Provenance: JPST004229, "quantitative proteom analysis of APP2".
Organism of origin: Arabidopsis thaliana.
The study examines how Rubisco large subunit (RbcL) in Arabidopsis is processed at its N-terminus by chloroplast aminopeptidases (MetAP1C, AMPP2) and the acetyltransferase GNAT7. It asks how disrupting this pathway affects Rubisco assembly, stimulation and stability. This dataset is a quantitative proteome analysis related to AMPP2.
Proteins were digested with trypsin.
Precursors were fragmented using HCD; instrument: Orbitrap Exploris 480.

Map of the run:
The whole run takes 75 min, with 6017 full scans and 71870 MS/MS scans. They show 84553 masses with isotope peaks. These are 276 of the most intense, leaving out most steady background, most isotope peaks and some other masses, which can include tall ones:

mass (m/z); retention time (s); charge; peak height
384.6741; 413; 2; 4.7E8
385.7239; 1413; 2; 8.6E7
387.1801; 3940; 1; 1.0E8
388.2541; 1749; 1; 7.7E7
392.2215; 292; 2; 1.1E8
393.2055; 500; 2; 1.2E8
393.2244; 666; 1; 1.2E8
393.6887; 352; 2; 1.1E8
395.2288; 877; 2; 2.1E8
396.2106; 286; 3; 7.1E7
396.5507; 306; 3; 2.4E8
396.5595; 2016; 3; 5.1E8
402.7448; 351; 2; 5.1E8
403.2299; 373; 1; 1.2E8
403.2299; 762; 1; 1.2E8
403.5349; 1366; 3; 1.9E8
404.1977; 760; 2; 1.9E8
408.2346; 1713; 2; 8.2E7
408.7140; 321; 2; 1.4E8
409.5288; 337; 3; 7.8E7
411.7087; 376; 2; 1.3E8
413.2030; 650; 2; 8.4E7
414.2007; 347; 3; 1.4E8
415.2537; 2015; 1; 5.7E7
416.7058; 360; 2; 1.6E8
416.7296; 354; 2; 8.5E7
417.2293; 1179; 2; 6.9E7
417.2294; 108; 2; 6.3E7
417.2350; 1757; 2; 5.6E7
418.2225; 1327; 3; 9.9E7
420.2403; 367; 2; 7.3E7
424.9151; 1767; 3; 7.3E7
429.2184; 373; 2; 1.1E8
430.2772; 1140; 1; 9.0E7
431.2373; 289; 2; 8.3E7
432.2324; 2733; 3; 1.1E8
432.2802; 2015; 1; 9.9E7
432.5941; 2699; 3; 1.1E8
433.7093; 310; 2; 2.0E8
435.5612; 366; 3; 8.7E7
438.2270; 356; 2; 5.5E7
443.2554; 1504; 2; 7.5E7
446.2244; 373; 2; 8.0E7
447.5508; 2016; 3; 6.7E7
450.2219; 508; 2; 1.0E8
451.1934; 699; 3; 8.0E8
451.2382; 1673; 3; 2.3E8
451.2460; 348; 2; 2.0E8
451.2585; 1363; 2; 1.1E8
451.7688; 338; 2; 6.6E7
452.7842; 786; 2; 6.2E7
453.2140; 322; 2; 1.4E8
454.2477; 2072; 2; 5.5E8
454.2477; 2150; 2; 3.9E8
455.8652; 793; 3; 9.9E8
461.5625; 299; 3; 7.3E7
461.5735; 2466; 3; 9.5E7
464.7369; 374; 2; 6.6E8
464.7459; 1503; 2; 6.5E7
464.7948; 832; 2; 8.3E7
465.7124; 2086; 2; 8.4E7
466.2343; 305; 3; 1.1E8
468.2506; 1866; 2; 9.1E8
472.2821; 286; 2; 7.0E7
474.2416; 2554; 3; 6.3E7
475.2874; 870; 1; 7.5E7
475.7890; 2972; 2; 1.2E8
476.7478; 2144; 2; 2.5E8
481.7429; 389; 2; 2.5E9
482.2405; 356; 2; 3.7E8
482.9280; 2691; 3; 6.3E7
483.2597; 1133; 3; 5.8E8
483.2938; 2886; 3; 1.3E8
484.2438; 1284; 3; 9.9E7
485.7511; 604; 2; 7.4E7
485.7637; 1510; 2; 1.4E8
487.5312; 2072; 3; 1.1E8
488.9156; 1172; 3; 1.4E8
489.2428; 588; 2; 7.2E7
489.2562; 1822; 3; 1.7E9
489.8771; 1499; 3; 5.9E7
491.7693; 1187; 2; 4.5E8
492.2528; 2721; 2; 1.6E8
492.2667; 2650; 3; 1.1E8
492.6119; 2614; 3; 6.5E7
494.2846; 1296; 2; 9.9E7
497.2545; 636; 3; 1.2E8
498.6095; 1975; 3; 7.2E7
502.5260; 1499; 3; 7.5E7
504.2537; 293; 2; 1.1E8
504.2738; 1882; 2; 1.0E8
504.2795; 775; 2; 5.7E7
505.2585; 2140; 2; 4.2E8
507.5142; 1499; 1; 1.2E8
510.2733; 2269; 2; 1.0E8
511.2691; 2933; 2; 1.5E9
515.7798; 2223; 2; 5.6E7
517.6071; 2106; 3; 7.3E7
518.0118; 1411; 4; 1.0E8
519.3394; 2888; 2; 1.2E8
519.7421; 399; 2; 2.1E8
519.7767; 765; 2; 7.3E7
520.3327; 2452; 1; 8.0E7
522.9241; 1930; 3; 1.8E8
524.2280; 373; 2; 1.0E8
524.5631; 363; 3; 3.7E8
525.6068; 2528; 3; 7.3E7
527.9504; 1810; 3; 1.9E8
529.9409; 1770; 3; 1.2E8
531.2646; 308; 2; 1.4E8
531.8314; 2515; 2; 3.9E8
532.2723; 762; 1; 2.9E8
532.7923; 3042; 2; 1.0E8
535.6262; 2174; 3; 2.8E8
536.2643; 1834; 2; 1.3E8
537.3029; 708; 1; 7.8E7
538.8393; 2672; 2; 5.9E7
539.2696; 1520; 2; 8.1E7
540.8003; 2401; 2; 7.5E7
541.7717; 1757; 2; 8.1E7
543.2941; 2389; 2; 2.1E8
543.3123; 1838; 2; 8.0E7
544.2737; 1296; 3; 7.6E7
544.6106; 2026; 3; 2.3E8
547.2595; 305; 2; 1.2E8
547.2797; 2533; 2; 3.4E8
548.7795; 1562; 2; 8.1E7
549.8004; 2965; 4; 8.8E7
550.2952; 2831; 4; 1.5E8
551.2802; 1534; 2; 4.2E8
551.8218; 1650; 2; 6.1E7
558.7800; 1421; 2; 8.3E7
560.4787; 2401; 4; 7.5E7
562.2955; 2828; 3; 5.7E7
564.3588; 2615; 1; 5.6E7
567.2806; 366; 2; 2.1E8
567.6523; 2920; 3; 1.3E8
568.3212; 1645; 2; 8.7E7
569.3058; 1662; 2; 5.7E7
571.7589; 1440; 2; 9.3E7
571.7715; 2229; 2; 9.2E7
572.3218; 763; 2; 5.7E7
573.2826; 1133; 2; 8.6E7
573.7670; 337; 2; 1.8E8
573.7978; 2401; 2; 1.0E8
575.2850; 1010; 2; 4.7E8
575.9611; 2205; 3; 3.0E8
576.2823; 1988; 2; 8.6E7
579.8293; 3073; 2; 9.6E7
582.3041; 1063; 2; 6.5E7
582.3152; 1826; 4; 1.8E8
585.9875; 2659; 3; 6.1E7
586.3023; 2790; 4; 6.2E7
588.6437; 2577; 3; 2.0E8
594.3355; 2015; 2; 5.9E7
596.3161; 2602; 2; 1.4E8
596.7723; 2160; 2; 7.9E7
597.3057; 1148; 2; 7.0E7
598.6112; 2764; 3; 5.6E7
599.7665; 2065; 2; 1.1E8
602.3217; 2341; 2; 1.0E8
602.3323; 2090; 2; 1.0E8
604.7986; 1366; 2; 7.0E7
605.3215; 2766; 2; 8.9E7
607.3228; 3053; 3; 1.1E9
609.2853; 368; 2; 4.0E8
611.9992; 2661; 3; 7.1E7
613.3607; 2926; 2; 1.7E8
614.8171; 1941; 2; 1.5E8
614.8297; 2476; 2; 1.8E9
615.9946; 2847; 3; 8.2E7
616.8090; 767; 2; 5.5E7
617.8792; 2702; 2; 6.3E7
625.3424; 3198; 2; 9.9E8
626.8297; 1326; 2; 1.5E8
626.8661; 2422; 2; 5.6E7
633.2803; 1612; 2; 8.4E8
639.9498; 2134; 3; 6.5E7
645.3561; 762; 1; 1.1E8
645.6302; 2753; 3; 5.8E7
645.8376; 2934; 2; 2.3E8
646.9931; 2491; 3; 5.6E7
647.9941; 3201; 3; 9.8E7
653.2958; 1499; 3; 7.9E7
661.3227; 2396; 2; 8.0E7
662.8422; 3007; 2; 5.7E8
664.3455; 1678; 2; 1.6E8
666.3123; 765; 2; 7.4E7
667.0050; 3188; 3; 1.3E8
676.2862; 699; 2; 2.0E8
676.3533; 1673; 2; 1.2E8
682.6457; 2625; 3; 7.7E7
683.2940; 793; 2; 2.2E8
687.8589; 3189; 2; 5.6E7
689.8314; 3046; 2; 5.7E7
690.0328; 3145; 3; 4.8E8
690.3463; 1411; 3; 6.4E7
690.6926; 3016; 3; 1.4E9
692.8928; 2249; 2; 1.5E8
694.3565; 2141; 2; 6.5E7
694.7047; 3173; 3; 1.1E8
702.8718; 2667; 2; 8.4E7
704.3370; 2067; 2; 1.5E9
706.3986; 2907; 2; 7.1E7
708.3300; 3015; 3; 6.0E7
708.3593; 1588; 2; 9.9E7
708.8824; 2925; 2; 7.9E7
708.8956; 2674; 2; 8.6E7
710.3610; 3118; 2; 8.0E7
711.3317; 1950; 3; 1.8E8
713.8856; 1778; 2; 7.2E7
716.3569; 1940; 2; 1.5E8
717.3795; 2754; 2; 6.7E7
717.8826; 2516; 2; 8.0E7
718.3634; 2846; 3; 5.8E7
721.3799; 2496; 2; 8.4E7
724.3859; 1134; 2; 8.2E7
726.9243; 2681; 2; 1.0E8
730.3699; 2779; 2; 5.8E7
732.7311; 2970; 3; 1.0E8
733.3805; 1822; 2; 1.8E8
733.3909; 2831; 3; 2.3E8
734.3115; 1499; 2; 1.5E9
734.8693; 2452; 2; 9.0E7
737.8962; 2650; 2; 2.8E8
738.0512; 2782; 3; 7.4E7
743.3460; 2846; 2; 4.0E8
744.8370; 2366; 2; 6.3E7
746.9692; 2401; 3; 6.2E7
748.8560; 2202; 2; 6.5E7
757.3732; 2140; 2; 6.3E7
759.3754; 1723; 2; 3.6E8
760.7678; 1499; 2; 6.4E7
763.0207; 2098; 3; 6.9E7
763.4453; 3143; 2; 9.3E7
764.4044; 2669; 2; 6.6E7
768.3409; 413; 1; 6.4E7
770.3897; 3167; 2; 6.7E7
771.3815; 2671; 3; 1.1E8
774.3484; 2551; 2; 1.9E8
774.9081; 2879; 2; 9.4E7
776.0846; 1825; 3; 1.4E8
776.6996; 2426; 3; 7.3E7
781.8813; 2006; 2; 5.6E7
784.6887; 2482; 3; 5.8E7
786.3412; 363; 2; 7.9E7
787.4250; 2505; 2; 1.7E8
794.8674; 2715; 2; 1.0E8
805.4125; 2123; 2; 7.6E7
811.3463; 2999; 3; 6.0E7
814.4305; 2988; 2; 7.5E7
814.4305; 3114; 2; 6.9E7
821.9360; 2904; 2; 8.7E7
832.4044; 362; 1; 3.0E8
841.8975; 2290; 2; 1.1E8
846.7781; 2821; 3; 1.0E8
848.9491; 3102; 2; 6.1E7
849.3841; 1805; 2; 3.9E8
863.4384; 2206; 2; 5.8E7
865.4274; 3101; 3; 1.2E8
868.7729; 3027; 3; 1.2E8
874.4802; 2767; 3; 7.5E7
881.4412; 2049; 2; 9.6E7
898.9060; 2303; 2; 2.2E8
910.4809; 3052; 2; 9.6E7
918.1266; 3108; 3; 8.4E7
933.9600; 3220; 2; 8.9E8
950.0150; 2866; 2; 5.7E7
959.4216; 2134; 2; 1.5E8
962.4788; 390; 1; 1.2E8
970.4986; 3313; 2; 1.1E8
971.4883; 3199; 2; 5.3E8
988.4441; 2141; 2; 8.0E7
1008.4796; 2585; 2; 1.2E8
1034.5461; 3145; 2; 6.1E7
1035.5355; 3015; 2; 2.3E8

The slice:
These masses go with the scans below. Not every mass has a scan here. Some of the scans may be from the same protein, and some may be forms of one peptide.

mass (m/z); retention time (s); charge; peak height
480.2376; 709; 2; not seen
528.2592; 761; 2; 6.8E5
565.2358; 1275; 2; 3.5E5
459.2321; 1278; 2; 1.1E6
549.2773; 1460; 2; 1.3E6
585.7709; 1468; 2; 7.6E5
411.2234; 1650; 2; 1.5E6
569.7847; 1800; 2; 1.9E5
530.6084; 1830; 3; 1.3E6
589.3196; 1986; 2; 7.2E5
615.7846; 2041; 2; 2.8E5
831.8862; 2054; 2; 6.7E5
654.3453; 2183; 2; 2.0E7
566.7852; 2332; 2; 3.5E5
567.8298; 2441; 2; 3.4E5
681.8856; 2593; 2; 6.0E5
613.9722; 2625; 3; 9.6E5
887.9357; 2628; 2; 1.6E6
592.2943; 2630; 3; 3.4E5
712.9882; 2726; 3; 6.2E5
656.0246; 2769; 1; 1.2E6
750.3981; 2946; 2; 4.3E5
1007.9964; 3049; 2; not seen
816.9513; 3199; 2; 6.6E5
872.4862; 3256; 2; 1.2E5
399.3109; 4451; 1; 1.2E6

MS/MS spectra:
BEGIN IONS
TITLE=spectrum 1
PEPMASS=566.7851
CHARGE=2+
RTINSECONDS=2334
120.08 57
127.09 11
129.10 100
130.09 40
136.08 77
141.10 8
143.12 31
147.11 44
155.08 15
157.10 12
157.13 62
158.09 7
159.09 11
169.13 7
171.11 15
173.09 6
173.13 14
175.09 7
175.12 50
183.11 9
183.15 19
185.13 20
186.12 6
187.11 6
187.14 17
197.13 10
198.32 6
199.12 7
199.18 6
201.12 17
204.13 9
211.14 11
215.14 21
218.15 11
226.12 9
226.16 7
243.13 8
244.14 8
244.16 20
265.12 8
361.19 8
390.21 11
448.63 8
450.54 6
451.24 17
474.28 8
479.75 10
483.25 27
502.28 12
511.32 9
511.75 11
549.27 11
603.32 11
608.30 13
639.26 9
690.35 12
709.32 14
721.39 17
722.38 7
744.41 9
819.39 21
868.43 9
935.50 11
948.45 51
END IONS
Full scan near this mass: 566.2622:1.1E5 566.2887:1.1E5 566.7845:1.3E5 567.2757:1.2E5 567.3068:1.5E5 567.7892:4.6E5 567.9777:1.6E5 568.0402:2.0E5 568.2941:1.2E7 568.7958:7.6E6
Assigned peaks: a2 at 157.13 | y7 at 948.45 | y1 at 175.12 | y6 at 819.39 | b2 at 185.13 | y5 at 690.35 | immonium W at 159.09 | y4 at 603.32 | y3 at 474.28 | y1-17 at 158.09
Ranked matches: {"AIEESEWLR": 0.99}
Source protein: hypothetical protein (AT9943_LOCUS14711, A0A7G2EX33)

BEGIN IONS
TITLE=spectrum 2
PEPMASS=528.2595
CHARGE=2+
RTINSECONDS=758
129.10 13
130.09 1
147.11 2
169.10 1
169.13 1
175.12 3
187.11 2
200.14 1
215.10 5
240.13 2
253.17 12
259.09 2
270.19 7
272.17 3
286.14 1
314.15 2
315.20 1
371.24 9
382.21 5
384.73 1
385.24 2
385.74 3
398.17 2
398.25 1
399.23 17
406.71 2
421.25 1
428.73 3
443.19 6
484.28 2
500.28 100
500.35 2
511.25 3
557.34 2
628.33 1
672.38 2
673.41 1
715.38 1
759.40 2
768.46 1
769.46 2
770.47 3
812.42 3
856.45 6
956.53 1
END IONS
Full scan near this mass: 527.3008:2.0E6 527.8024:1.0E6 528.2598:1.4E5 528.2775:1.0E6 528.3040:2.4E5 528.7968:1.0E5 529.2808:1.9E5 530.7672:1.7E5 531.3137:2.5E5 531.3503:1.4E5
Assigned peaks: y4 at 500.28 | y1 at 175.12 | y7 at 812.42 | y2 at 272.17 | y7^2 at 406.71 | y6 at 715.38 | y5 at 628.33
Ranked matches: {"ENPSQVEPR": 0.98}
Source protein: Probable inactive ATP-dependent zinc metalloprotease FTSHI 1, chloroplastic (FTSHI1, O22993)

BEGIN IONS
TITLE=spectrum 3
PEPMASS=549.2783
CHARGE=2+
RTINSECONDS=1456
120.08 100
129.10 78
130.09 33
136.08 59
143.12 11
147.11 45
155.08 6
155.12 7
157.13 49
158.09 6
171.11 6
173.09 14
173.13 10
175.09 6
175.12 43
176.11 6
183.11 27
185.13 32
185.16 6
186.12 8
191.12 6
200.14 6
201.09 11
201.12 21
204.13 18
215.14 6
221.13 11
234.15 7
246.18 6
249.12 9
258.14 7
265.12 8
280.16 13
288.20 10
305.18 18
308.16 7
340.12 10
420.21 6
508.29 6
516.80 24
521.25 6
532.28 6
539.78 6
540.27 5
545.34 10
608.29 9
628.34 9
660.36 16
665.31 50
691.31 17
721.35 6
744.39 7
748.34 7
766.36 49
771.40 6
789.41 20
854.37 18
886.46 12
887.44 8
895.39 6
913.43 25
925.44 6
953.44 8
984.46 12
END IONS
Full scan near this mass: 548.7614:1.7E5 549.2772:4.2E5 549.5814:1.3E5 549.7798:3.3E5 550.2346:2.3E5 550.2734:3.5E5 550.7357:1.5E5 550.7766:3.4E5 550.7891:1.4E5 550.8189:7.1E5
Assigned peaks: immonium F at 120.08 | y1-18 at 129.10 | y7 at 665.31 | y8 at 766.36 | a2 at 157.13 | y1 at 147.11 | y1-17 at 130.09 | b2 at 185.13 | y9 at 913.43 | y3 at 305.18 | y2 at 204.13 | y10 at 984.46 | internal FT-28 at 221.13 | internal FT at 249.12 | y6 at 608.29 | y2-18 at 186.12 | y8-18 at 748.34 | y4 at 420.21 | y5 at 521.25 | p-18^2 at 540.27
Ranked matches: {"LAFTGSTDTGK": 0.99}
Source protein: Aldehyde dehydrogenase family 2 member B4, mitochondrial (ALDH2B4, Q9SU63)

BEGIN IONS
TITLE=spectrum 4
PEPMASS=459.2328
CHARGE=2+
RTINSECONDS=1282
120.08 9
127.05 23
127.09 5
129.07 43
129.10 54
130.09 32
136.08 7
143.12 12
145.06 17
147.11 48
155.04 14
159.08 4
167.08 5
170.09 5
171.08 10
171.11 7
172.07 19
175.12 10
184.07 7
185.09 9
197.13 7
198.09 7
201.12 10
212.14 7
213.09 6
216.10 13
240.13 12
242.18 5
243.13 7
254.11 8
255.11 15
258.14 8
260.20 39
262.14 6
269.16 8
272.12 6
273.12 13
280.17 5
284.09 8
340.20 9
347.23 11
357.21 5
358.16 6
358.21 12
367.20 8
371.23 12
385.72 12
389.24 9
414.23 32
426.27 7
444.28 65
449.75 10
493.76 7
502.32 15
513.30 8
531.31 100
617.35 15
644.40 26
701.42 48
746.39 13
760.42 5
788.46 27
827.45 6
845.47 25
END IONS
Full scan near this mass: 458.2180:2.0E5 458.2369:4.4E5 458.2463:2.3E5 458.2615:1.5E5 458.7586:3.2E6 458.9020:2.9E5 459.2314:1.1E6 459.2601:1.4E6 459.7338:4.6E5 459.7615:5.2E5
Assigned peaks: y1-18 at 129.10 | y1 at 147.11 | y2 at 260.20 | y1-17 at 130.09 | b2 at 172.07 | y5 at 617.35 | y4 at 502.32 | b2-17 at 155.04 | y6 at 746.39 | a3 at 273.12 | y3-18 at 371.23 | y3 at 389.24 | b3-17 at 284.09 | internal EDL at 358.16
Ranked matches: {"GNEDLELK": 0.99}
Source protein: Protease Do-like 8, chloroplastic (DEGP8, Q9LU10)

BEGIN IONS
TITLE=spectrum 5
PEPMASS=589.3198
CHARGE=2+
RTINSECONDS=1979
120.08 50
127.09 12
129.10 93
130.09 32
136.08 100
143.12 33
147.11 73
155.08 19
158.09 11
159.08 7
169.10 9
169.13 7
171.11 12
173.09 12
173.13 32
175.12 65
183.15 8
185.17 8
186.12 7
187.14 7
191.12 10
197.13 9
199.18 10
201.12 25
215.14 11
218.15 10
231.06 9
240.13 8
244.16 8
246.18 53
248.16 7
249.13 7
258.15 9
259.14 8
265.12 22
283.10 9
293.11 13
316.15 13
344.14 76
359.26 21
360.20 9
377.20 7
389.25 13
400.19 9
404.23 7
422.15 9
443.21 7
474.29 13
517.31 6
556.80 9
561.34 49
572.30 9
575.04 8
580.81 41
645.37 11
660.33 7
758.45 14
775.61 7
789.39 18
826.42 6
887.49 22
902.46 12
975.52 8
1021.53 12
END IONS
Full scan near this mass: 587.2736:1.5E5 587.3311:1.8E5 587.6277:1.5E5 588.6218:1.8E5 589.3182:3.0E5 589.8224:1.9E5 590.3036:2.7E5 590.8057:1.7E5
Assigned peaks: y1 at 175.12 | immonium F at 120.08 | p-17^2 at 580.81 | b6 at 789.39 | y8 at 1021.53 | y1-17 at 158.09 | b3 at 400.19 | y2-17 at 259.14
Ranked matches: {"RNEFIELTR": 0.98}
Source protein: DPP6 N-terminal domain-like protein (C24_LOCUS2217, A0A5S9VGT3)
Likely co-fragmented peptide: YEELQITAGR (2+, m/z 590.30): b2 at 293.11 | y4 at 404.23 | b3 at 422.15 | y5 at 517.31 | y6 at 645.37 | y7 at 758.45 | y8 at 887.49

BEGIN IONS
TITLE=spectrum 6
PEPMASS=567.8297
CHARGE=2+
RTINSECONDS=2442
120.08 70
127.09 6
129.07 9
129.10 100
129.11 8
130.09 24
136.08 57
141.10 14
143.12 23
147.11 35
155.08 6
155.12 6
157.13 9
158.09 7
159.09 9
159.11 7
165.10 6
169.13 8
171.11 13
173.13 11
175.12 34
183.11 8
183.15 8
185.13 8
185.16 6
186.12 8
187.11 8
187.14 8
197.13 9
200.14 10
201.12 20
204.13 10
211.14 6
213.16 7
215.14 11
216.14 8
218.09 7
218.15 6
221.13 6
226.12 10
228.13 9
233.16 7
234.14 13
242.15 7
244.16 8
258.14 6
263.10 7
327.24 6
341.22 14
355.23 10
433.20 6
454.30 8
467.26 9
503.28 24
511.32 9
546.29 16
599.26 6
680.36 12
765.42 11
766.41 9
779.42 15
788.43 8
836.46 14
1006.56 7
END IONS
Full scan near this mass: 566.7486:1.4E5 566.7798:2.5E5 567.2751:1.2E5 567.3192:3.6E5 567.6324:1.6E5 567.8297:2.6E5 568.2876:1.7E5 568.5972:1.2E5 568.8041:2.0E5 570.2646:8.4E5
Assigned peaks: y1-18 at 129.10 | immonium F at 120.08 | y1 at 147.11 | y1-17 at 130.09 | y7 at 779.42 | y2 at 234.14 | y6 at 680.36 | b2-17 at 226.12 | b7 at 788.43 | y2-18 at 216.14 | y9 at 1006.56
Ranked matches: {"KNLVADFISK": 0.99}
Source protein: Protein COFACTOR ASSEMBLY OF COMPLEX C SUBUNIT B CCB4, chloroplastic (CCB4, Q6NQK9)

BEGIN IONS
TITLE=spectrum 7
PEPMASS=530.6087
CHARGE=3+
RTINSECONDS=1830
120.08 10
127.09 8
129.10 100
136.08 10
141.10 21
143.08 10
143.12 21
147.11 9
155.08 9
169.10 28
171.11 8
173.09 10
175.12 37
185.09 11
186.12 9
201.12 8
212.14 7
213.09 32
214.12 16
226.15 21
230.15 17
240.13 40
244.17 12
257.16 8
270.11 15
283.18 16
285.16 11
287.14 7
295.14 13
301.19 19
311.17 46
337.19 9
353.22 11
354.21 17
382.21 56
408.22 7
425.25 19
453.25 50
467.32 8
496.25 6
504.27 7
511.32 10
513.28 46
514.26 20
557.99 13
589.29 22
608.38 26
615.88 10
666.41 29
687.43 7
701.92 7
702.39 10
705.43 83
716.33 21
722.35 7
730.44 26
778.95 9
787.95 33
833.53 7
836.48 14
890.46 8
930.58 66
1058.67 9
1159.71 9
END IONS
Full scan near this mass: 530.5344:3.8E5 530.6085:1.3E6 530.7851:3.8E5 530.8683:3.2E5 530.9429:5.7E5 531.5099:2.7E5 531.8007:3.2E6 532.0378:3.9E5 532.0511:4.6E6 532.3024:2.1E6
Assigned peaks: y10-17^2 at 513.28 | y1 at 175.12 | y7 at 716.33 | immonium F at 120.08 | b4-64 at 337.19
Ranked matches: {"M(+15.99)PGVFVVKPDGSGQR": 0.60}
Source protein: DPP6 N-terminal domain-like protein (C24_LOCUS2217, A0A5S9VGT3), if the peptide is right

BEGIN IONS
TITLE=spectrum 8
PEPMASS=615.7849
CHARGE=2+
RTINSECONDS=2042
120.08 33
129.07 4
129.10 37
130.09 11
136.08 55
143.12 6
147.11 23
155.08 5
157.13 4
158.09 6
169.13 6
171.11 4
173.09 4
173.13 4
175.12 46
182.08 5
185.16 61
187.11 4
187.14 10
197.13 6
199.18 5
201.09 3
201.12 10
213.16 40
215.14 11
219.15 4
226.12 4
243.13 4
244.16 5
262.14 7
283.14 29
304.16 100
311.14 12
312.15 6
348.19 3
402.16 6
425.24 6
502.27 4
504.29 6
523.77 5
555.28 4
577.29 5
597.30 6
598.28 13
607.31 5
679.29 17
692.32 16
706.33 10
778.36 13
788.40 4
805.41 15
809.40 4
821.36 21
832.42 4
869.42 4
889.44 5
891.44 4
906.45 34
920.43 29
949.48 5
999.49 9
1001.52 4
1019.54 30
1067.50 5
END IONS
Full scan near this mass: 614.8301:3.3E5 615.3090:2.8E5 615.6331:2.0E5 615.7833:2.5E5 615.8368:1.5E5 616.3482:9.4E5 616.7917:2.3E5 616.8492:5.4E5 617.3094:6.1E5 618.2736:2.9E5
Assigned peaks: immonium Y at 136.08 | y1 at 175.12 | immonium F at 120.08 | a2 at 283.14 | y8 at 920.43 | y7 at 821.36 | b2 at 311.14 | y6 at 706.33 | y1-17 at 158.09 | y9 at 1067.50
Ranked matches: {"YFVDSDEISR": 0.99}
Source protein: Protein COFACTOR ASSEMBLY OF COMPLEX C SUBUNIT B CCB4, chloroplastic (CCB4, Q6NQK9)
Likely co-fragmented peptide: IVITIDNQTSK (2+, m/z 616.35): y1 at 147.11 | b2 at 213.16 | y5 at 577.29 | y6 at 692.32 | y8 at 906.45 | y9 at 1019.54

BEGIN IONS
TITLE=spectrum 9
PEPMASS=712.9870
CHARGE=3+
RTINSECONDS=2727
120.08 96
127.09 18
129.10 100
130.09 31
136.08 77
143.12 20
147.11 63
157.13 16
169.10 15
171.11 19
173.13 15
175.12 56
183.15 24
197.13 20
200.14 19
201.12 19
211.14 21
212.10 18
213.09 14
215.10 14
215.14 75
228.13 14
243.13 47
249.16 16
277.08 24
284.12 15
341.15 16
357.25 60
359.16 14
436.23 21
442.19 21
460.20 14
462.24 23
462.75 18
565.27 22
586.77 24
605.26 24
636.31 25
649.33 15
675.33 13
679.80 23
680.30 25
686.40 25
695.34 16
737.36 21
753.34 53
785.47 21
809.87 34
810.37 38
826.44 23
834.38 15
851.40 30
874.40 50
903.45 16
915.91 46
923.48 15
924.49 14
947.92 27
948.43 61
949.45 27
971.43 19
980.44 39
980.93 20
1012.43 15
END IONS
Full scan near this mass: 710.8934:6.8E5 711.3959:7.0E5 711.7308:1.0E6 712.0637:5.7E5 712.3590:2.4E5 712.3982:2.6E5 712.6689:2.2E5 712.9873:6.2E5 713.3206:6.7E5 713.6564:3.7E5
Assigned peaks: immonium F at 120.08 | a2 at 215.14 | y16^2+i at 948.43 | y1 at 175.12 | y13^2 at 753.34 | y15^2 at 874.40 | b2 at 243.13 | y16-64^2 at 915.91 | y14^2+i at 810.37 | y14^2 at 809.87 | y7 at 851.40 | y16^2 at 947.92 | y12^2+i at 680.30 | y5 at 636.31 | y12^2 at 679.80 | y4 at 565.27 | y6 at 737.36 | y3 at 436.23 | y7-17 at 834.38 | y17^2 at 1012.43
Ranked matches: {"IEM(+15.99)ELFADTTPNTAENFR with a sodium ion in place of a proton (+21.982 Da) (unlocalised)": 0.90}
Source protein: Peptidyl-prolyl cis-trans isomerase CYP18-4 (CYP18-4, Q42406)

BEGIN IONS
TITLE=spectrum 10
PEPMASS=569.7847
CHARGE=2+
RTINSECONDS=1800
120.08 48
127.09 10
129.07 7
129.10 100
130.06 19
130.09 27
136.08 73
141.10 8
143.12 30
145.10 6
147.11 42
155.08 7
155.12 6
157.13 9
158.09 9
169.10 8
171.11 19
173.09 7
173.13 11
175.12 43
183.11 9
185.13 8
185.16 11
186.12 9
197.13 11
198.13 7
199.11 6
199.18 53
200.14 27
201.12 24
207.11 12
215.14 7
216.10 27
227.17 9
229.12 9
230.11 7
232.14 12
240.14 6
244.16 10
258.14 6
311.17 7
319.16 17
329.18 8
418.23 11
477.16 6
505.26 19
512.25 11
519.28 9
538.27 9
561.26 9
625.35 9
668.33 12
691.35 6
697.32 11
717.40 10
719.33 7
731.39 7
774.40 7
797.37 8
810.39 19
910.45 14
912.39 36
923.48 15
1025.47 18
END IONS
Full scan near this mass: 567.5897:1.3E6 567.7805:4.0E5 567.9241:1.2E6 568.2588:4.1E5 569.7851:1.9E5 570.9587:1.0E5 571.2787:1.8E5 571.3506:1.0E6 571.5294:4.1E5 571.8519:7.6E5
Assigned peaks: y1-18 at 129.10 | immonium Y at 136.08 | a2 at 199.18 | y1 at 147.11 | y8 at 912.39 | y1-17 at 130.09 | y5 at 505.26 | y9 at 1025.47 | y3 at 319.16 | y6 at 668.33 | y4 at 418.23 | b2 at 227.17 | y7 at 797.37
Ranked matches: {"ILDEYSVGDK": 0.99}
Source protein: Protease Do-like 8, chloroplastic (DEGP8, Q9LU10)

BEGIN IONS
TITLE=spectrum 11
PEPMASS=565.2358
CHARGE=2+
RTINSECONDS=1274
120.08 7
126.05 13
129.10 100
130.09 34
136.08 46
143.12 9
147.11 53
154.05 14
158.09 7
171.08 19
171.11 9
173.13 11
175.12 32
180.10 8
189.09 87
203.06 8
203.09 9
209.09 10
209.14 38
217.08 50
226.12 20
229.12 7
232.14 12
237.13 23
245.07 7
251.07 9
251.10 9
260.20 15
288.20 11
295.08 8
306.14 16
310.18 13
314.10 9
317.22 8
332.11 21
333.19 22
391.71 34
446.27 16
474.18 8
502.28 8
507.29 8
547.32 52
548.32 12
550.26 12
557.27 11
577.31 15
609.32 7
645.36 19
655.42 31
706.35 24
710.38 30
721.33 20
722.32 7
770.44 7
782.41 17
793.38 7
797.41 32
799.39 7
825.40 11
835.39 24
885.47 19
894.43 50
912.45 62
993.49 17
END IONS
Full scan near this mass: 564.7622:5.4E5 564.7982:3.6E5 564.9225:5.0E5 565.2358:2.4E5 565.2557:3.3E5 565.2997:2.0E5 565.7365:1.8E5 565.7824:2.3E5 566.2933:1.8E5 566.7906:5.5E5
Assigned peaks: y7 at 835.39 | y6 at 706.35 | y5 at 577.31 | b8-17^2 at 474.18 | b2 at 295.08 | immonium F at 120.08
Ranked matches: {"M(+15.99)M(+15.99)EEASRPF": 0.90}
Source protein: Probable inactive shikimate kinase like 1, chloroplastic (SKL1, Q9LW20)
Likely co-fragmented peptide: DKDDPQLGIK (2+, m/z 564.80): y1 at 147.11 | y2 at 260.20 | y3 at 317.22 | y6 at 655.42 | y7 at 770.44 | y8 at 885.47

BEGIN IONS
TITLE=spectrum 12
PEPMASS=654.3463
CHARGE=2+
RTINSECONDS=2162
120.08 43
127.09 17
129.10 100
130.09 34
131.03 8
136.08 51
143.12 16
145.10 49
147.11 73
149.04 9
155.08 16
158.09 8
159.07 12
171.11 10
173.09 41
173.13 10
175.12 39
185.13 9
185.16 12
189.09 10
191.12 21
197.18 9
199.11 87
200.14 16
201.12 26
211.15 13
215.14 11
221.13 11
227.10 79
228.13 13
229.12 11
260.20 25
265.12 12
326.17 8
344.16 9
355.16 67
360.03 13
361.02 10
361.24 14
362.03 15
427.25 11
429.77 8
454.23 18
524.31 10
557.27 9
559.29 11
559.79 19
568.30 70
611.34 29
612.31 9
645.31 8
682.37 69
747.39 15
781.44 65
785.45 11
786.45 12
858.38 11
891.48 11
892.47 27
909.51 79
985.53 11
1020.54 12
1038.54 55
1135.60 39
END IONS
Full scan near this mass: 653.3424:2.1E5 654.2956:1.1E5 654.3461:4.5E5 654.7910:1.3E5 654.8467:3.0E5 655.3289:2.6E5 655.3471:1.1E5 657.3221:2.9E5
Assigned peaks: y1-18 at 129.10 | internal TP at 199.11 | y8 at 909.51 | internal PE at 227.10 | y1 at 147.11 | y10^2 at 568.30 | y6 at 682.37 | internal PEQ at 355.16 | y7 at 781.44 | y9 at 1038.54 | immonium Y at 136.08 | a2 at 145.10 | b2 at 173.09 | y10 at 1135.60 | y1-17 at 130.09 | y5 at 611.34 | y8-17 at 892.47 | y2 at 260.20 | y10-17^2 at 559.79 | internal PEQV at 454.23 | internal VA-28 at 143.12 | b2-18 at 155.08 | internal QV-28 at 200.14 | y3 at 361.24 | internal QV at 228.13 | internal YT at 265.12 | internal AS at 159.07 | y9-18 at 1020.54 | internal TL at 215.14 | y10-18^2 at 559.29 | y8-18 at 891.48 | y4 at 524.31 | internal VA at 171.11
Ranked matches: {"ATPEQVASYTLK": 0.99}
Source protein: Fructose-bisphosphate aldolase 1, chloroplastic (FBA1, Q9SJU4)

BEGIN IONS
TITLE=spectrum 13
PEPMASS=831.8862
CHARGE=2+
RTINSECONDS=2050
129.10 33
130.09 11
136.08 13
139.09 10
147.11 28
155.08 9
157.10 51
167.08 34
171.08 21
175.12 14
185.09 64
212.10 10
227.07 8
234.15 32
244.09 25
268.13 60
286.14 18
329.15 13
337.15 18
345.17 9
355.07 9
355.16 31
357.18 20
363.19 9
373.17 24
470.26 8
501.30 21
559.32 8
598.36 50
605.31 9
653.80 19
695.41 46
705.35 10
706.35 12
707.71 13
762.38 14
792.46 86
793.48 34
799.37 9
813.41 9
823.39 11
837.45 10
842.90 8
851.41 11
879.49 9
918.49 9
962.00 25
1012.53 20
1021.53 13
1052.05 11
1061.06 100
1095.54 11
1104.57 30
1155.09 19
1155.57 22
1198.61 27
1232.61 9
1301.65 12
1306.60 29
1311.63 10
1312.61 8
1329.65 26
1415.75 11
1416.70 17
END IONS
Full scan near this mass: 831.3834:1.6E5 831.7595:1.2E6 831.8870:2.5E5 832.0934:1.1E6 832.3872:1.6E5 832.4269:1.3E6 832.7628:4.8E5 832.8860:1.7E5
Assigned peaks: -
Ranked matches: unidentified

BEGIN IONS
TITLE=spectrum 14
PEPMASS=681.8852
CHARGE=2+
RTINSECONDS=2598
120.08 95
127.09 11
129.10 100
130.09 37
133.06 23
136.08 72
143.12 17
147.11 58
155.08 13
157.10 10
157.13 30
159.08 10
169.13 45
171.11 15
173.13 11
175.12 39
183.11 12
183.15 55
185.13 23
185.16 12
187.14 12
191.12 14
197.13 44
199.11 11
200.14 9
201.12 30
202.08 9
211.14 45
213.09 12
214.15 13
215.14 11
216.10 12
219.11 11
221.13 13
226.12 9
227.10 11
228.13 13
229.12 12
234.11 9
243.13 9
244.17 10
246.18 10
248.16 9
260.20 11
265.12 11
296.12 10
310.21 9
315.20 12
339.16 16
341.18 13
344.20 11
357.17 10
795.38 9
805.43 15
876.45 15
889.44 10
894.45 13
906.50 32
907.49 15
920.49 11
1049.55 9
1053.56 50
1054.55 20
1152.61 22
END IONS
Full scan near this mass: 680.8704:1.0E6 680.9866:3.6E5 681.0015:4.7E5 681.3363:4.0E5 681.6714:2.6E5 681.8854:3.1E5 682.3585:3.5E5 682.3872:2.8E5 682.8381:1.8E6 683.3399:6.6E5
Assigned peaks: y1-18 at 129.10 | immonium F at 120.08 | y1 at 147.11 | a2 at 183.15 | y10 at 1053.56 | b2 at 211.14 | y1-17 at 130.09 | y9 at 906.50 | y11 at 1152.61 | y8 at 805.43 | internal PVF at 344.20 | y2 at 246.18 | b3 at 310.21
Ranked matches: {"LPVFTGSQSSLVK": 0.99}
Source protein: Beta-glucosidase 40 (BGLU40, Q9FZE0)

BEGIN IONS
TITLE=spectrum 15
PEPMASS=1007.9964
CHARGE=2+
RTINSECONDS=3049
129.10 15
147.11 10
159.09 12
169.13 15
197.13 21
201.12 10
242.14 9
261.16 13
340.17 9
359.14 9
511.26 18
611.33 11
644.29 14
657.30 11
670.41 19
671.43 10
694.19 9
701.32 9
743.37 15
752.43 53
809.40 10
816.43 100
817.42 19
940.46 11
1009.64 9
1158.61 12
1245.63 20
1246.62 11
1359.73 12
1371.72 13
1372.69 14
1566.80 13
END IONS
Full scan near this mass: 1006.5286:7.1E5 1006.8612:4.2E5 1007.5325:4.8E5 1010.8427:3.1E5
Assigned peaks: y8 at 816.43 | y8-64 at 752.43 | y13 at 1245.63 | y1-18 at 129.10 | y3 at 261.16 | immonium W at 159.09 | b6 at 657.30 | b8-18 at 809.40 | y1 at 147.11 | b3 at 359.14
Ranked matches: {"GWDQGILGSDGIPPM(+15.99)LTGGK": 0.90}
Source protein: Peptidyl-prolyl cis-trans isomerase FKBP13, chloroplastic (FKBP13, Q9SCY2)

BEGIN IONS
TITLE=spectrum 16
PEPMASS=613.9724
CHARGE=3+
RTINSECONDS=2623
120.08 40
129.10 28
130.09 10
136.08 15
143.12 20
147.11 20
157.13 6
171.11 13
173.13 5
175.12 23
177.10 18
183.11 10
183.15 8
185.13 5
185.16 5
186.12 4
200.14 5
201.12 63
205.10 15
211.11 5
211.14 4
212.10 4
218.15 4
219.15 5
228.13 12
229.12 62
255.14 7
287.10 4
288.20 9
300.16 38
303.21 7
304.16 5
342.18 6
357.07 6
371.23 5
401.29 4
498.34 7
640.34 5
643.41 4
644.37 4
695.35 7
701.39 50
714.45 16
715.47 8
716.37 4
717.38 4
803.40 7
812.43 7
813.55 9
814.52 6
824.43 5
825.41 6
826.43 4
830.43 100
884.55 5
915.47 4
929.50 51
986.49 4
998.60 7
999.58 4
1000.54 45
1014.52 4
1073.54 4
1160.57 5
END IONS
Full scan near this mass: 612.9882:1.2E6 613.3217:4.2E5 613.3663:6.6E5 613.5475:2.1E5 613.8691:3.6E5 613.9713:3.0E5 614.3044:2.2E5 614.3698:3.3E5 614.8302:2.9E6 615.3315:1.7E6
Assigned peaks: immonium F at 120.08 | y1-18 at 129.10 | y1 at 147.11 | a2 at 177.10 | b2 at 205.10 | y1-17 at 130.09 | y14^2 at 695.35 | y6 at 640.34 | y11 at 1160.57 | b3 at 304.16 | y8 at 915.47 | y10 at 1073.54
Ranked matches: {"GFVFGTASSAFQHEGAVK": 0.95}
Source protein: Beta-glucosidase 40 (BGLU40, Q9FZE0)
Likely co-fragmented peptide: DLAVEGNEIIR (2+, m/z 614.83): y1 at 175.12 | b2 at 229.12 | y2 at 288.20 | b3 at 300.16 | y3 at 401.29 | y5 at 644.37 | y6 at 701.39 | y7 at 830.43 | y8 at 929.50 | y9 at 1000.54

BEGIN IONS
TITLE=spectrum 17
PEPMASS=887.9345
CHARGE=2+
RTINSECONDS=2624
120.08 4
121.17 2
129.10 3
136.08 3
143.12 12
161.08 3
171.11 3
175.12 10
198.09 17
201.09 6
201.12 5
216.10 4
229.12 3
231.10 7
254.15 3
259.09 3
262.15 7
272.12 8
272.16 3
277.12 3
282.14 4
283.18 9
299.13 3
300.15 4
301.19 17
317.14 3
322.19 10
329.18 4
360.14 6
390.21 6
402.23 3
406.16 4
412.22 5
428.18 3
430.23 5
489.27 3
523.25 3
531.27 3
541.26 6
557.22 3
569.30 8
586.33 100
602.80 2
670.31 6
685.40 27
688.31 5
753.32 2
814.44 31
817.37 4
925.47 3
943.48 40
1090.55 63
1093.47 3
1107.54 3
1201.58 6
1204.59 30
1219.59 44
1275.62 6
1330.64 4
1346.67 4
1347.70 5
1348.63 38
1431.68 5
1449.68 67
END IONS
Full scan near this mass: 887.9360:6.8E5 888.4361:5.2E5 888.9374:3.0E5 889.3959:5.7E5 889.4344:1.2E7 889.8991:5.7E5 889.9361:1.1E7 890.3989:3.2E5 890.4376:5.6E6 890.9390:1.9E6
Assigned peaks: y10 at 1204.59 | y2 at 322.19 | y1 at 175.12 | y11 at 1275.62 | a2 at 201.12 | b3 at 300.15 | y12 at 1346.67 | b3-18 at 282.14 | immonium F at 120.08 | a3 at 272.16 | b2 at 229.12 | y9 at 1107.54 | y10^2 at 602.80
Ranked matches: {"EVAEAAPSEINNIDFR": 0.90}
Source protein: Phospholipid:diacylglycerol acyltransferase 1 (PDAT1, Q9FNA9)

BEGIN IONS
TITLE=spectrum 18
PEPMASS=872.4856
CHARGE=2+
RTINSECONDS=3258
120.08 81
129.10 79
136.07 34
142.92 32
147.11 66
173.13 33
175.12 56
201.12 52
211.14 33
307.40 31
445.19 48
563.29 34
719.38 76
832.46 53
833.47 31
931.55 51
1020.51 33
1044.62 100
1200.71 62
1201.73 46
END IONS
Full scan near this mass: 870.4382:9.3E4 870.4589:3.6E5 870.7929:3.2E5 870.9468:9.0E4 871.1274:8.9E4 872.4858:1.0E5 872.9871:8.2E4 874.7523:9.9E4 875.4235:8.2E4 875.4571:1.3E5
Assigned peaks: y9 at 1044.62 | immonium F at 120.08 | y6 at 719.38 | y11 at 1200.71 | y1 at 175.12 | y7 at 832.46 | b2 at 201.12 | y8 at 931.55 | b4 at 445.19 | internal IP at 211.14 | a2 at 173.13
Ranked matches: {"SLEDVGVLVIPQATFR": 0.99}
Source protein: Probable low-specificity L-threonine aldolase 2 (THA2, Q9FPH3)

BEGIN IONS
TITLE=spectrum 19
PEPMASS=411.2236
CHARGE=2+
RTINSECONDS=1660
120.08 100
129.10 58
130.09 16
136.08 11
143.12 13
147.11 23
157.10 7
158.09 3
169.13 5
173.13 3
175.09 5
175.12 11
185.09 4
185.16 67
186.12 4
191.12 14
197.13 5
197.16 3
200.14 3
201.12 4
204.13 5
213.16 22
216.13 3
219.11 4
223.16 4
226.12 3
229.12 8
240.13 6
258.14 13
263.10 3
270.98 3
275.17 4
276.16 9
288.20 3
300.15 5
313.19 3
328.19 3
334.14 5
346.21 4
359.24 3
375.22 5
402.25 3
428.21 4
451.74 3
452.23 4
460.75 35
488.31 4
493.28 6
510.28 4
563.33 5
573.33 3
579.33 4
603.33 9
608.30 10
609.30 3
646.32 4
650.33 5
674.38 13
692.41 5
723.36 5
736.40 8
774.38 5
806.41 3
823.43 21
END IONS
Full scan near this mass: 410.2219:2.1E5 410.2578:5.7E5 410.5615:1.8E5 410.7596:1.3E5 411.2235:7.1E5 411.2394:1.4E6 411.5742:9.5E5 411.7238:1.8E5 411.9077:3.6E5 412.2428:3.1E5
Assigned peaks: immonium F at 120.08 | y1-18 at 129.10 | y1 at 147.11 | y1-17 at 130.09 | a2 at 191.12 | y2-18 at 258.14 | y6 at 674.38 | y5 at 603.33 | y2 at 276.16 | b3 at 334.14 | internal ADL at 300.15 | y4 at 488.31 | b2 at 219.11 | internal DLV at 328.19
Ranked matches: {"FADLVEK": 0.99}
Source protein: Aldehyde dehydrogenase family 2 member B4, mitochondrial (ALDH2B4, Q9SU63)

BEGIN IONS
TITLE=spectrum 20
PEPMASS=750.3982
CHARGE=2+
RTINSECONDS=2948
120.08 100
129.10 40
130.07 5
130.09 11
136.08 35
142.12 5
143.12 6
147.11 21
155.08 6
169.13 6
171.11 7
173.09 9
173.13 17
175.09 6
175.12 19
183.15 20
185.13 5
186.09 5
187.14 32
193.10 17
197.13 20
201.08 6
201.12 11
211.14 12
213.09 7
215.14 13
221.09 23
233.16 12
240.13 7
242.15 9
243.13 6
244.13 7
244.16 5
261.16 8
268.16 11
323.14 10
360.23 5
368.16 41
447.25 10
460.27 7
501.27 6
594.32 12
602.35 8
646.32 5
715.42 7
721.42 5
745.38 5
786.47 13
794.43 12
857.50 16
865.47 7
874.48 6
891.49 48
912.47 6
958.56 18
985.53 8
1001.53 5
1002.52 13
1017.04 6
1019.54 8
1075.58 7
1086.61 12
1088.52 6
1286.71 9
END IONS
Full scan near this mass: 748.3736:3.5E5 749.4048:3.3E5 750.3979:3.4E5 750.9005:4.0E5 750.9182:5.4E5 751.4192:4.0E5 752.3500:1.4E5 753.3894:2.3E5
Assigned peaks: immonium F at 120.08 | y8 at 891.49 | b3 at 368.16 | y1-18 at 129.10 | immonium Y at 136.08 | b2 at 221.09 | y1 at 147.11 | a2 at 193.10 | internal TV-28 at 173.13 | y9-17 at 1002.52 | y5 at 594.32 | internal FI-28 at 233.16 | internal TV at 201.12 | y1-17 at 130.09 | y4 at 447.25 | internal IQ at 242.15 | internal FI at 261.16 | y9 at 1019.54 | y9-18^2 at 501.27 | internal PTVFSN at 646.32 | y3 at 360.23 | y9-18 at 1001.53
Ranked matches: {"GYFIQPTVFSNVK": 0.98}
Source protein: Aldehyde dehydrogenase family 2 member B4, mitochondrial (ALDH2B4, Q9SU63)
Likely co-fragmented peptide: LTAEQTAALAAALEK (2+, m/z 750.92): b2 at 215.14 | y4 at 460.27 | y6 at 602.35 | y8 at 786.47 | y9 at 857.50 | y10 at 958.56 | y11 at 1086.61

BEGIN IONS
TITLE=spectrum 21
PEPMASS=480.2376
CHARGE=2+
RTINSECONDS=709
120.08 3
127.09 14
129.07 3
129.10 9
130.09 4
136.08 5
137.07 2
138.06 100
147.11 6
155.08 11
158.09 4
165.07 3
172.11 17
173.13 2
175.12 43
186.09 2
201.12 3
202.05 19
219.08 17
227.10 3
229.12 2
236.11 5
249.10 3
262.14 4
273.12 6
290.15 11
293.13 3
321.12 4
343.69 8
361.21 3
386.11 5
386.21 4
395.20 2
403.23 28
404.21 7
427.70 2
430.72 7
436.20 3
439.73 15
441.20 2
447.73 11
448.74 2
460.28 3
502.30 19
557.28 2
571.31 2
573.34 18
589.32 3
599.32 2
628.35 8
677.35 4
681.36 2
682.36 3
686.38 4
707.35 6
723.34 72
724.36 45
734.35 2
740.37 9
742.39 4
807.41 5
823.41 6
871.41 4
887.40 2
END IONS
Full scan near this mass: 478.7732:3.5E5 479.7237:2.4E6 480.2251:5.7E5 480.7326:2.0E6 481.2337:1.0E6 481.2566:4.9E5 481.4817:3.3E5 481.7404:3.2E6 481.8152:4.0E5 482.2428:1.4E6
Assigned peaks: y1-18 at 129.10 | y6^2 at 343.69 | y1 at 147.11 | y6 at 686.38 | y2 at 262.14 | y1-17 at 130.09 | y4 at 460.28 | y5 at 589.32 | y3 at 361.21 | y5-18 at 571.31
Ranked matches: {"EGSPEVVDK": 0.90}
Source protein: Peptidyl-prolyl cis-trans isomerase CYP21-4 (CYP21-4, Q9C835)

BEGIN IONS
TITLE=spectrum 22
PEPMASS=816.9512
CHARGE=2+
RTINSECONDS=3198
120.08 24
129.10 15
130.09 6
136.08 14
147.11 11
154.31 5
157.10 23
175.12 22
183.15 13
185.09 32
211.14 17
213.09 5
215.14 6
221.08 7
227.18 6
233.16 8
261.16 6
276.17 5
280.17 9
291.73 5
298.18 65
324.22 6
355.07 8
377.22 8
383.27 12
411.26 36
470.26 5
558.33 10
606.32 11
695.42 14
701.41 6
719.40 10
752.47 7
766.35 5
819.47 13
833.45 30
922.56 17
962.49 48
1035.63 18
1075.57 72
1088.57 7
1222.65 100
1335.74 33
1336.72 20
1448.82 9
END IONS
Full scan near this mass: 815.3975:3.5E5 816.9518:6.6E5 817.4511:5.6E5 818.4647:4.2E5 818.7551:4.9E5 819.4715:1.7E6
Assigned peaks: y10 at 1222.65 | y9 at 1075.57 | b3 at 298.18 | y8 at 962.49 | b4 at 411.26 | y11 at 1335.74 | b2 at 185.09 | y7 at 833.45 | immonium F at 120.08 | a2 at 157.10 | y1 at 175.12 | internal PL at 211.14 | internal PL-28 at 183.15 | a4 at 383.27 | y5 at 606.32 | b5 at 558.33 | y6 at 719.40 | b3-18 at 280.17 | y12 at 1448.82 | y3 at 377.22 | internal LF-28 at 233.16 | internal LL at 227.18 | internal LF at 261.16 | y2 at 276.17
Ranked matches: {"SPLLFLENIQTTTR": 0.99}
Source protein: DPP6 N-terminal domain-like protein (C24_LOCUS2217, A0A5S9VGT3)

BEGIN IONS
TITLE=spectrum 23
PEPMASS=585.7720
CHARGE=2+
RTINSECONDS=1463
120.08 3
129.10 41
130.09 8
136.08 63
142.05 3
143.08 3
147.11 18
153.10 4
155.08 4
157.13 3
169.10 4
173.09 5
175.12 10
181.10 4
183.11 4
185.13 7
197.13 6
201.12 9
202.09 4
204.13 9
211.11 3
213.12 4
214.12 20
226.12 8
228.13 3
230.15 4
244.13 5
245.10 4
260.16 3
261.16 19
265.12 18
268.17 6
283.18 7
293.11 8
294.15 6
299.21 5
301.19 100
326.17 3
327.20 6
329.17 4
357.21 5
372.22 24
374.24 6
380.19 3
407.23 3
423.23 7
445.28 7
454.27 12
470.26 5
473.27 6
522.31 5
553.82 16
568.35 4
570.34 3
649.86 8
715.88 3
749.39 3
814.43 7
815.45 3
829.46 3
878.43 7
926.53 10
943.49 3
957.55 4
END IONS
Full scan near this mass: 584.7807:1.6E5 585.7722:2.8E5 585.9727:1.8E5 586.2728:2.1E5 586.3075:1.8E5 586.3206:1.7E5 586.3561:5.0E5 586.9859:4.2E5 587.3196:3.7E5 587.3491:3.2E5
Assigned peaks: immonium Y at 136.08 | y1-18 at 129.10 | a2 at 265.12 | y1 at 147.11 | y1-17 at 130.09 | b2 at 293.11 | y7-64 at 814.43 | y7 at 878.43 | y2 at 294.15 | y2-64 at 230.15 | y6 at 749.39 | y3 at 407.23
Ranked matches: {"YEEDVQLM(+15.99)K": 0.99}
Source protein: Beta-glucosidase 40 (BGLU40, Q9FZE0)

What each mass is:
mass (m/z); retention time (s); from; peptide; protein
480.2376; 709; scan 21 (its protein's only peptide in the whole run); EGSPEVVDK; CYP21-4 (rests on one peptide)
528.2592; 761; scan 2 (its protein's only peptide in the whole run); ENPSQVEPR; FTSHI1 (rests on one peptide)
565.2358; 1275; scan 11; M(+15.99)M(+15.99)EEASRPF; SKL1
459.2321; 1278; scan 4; GNEDLELK; DEGP8
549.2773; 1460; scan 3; LAFTGSTDTGK; ALDH2B4
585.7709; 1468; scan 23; YEEDVQLM(+15.99)K; BGLU40
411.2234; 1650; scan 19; FADLVEK; ALDH2B4
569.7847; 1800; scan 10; ILDEYSVGDK; DEGP8
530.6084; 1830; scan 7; M(+15.99)PGVFVVKPDGSGQR (uncertain); DPP6 N-terminal domain-like protein (A0A5S9VGT3), if the peptide is right
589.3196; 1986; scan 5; RNEFIELTR; DPP6 N-terminal domain-like protein (A0A5S9VGT3)
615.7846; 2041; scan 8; YFVDSDEISR; CCB4
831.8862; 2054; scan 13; unknown; -
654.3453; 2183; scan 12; ATPEQVASYTLK; FBA1
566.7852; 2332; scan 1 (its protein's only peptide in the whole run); AIEESEWLR; hypothetical protein (A0A7G2EX33) (rests on one peptide)
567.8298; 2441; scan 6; KNLVADFISK; CCB4
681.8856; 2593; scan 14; LPVFTGSQSSLVK; BGLU40
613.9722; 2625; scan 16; GFVFGTASSAFQHEGAVK; BGLU40
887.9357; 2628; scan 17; EVAEAAPSEINNIDFR; PDAT1
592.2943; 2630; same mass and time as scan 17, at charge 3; EVAEAAPSEINNIDFR; PDAT1
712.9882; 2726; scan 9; IEM(+15.99)ELFADTTPNTAENFR and a sodium ion in place of a proton (+21.982 Da), position not fixed by the fragments; CYP18-4
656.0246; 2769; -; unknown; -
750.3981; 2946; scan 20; GYFIQPTVFSNVK; ALDH2B4
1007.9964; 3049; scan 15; GWDQGILGSDGIPPM(+15.99)LTGGK; FKBP13
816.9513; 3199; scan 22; SPLLFLENIQTTTR; DPP6 N-terminal domain-like protein (A0A5S9VGT3)
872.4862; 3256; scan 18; SLEDVGVLVIPQATFR; THA2
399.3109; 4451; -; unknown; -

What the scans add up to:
- Scans 3, 19 and 20: 3 peptides of Aldehyde dehydrogenase family 2 member B4, mitochondrial (ALDH2B4, Q9SU63). These scans cover residues 128-134, 278-288 and 415-427 of its 538 residues.
- Scans 4 and 10: 2 peptides of Protease Do-like 8, chloroplastic (DEGP8, Q9LU10). These scans cover residues 416-425 and 433-440 of its 448 residues.
- Scans 5 and 22: 2 peptides of DPP6 N-terminal domain-like protein (C24_LOCUS2217, A0A5S9VGT3). These scans cover residues 349-357 and 391-404 of its 706 residues. Scan 7 may belong here too.
- Scans 6 and 8: 2 peptides of Protein COFACTOR ASSEMBLY OF COMPLEX C SUBUNIT B CCB4, chloroplastic (CCB4, Q6NQK9). These scans cover residues 52-61 and 285-294 of its 297 residues.
- Scans 14, 16 and 23: 3 peptides of Beta-glucosidase 40 (BGLU40, Q9FZE0). These scans cover residues 40-57, 92-100 and 318-330 of its 510 residues.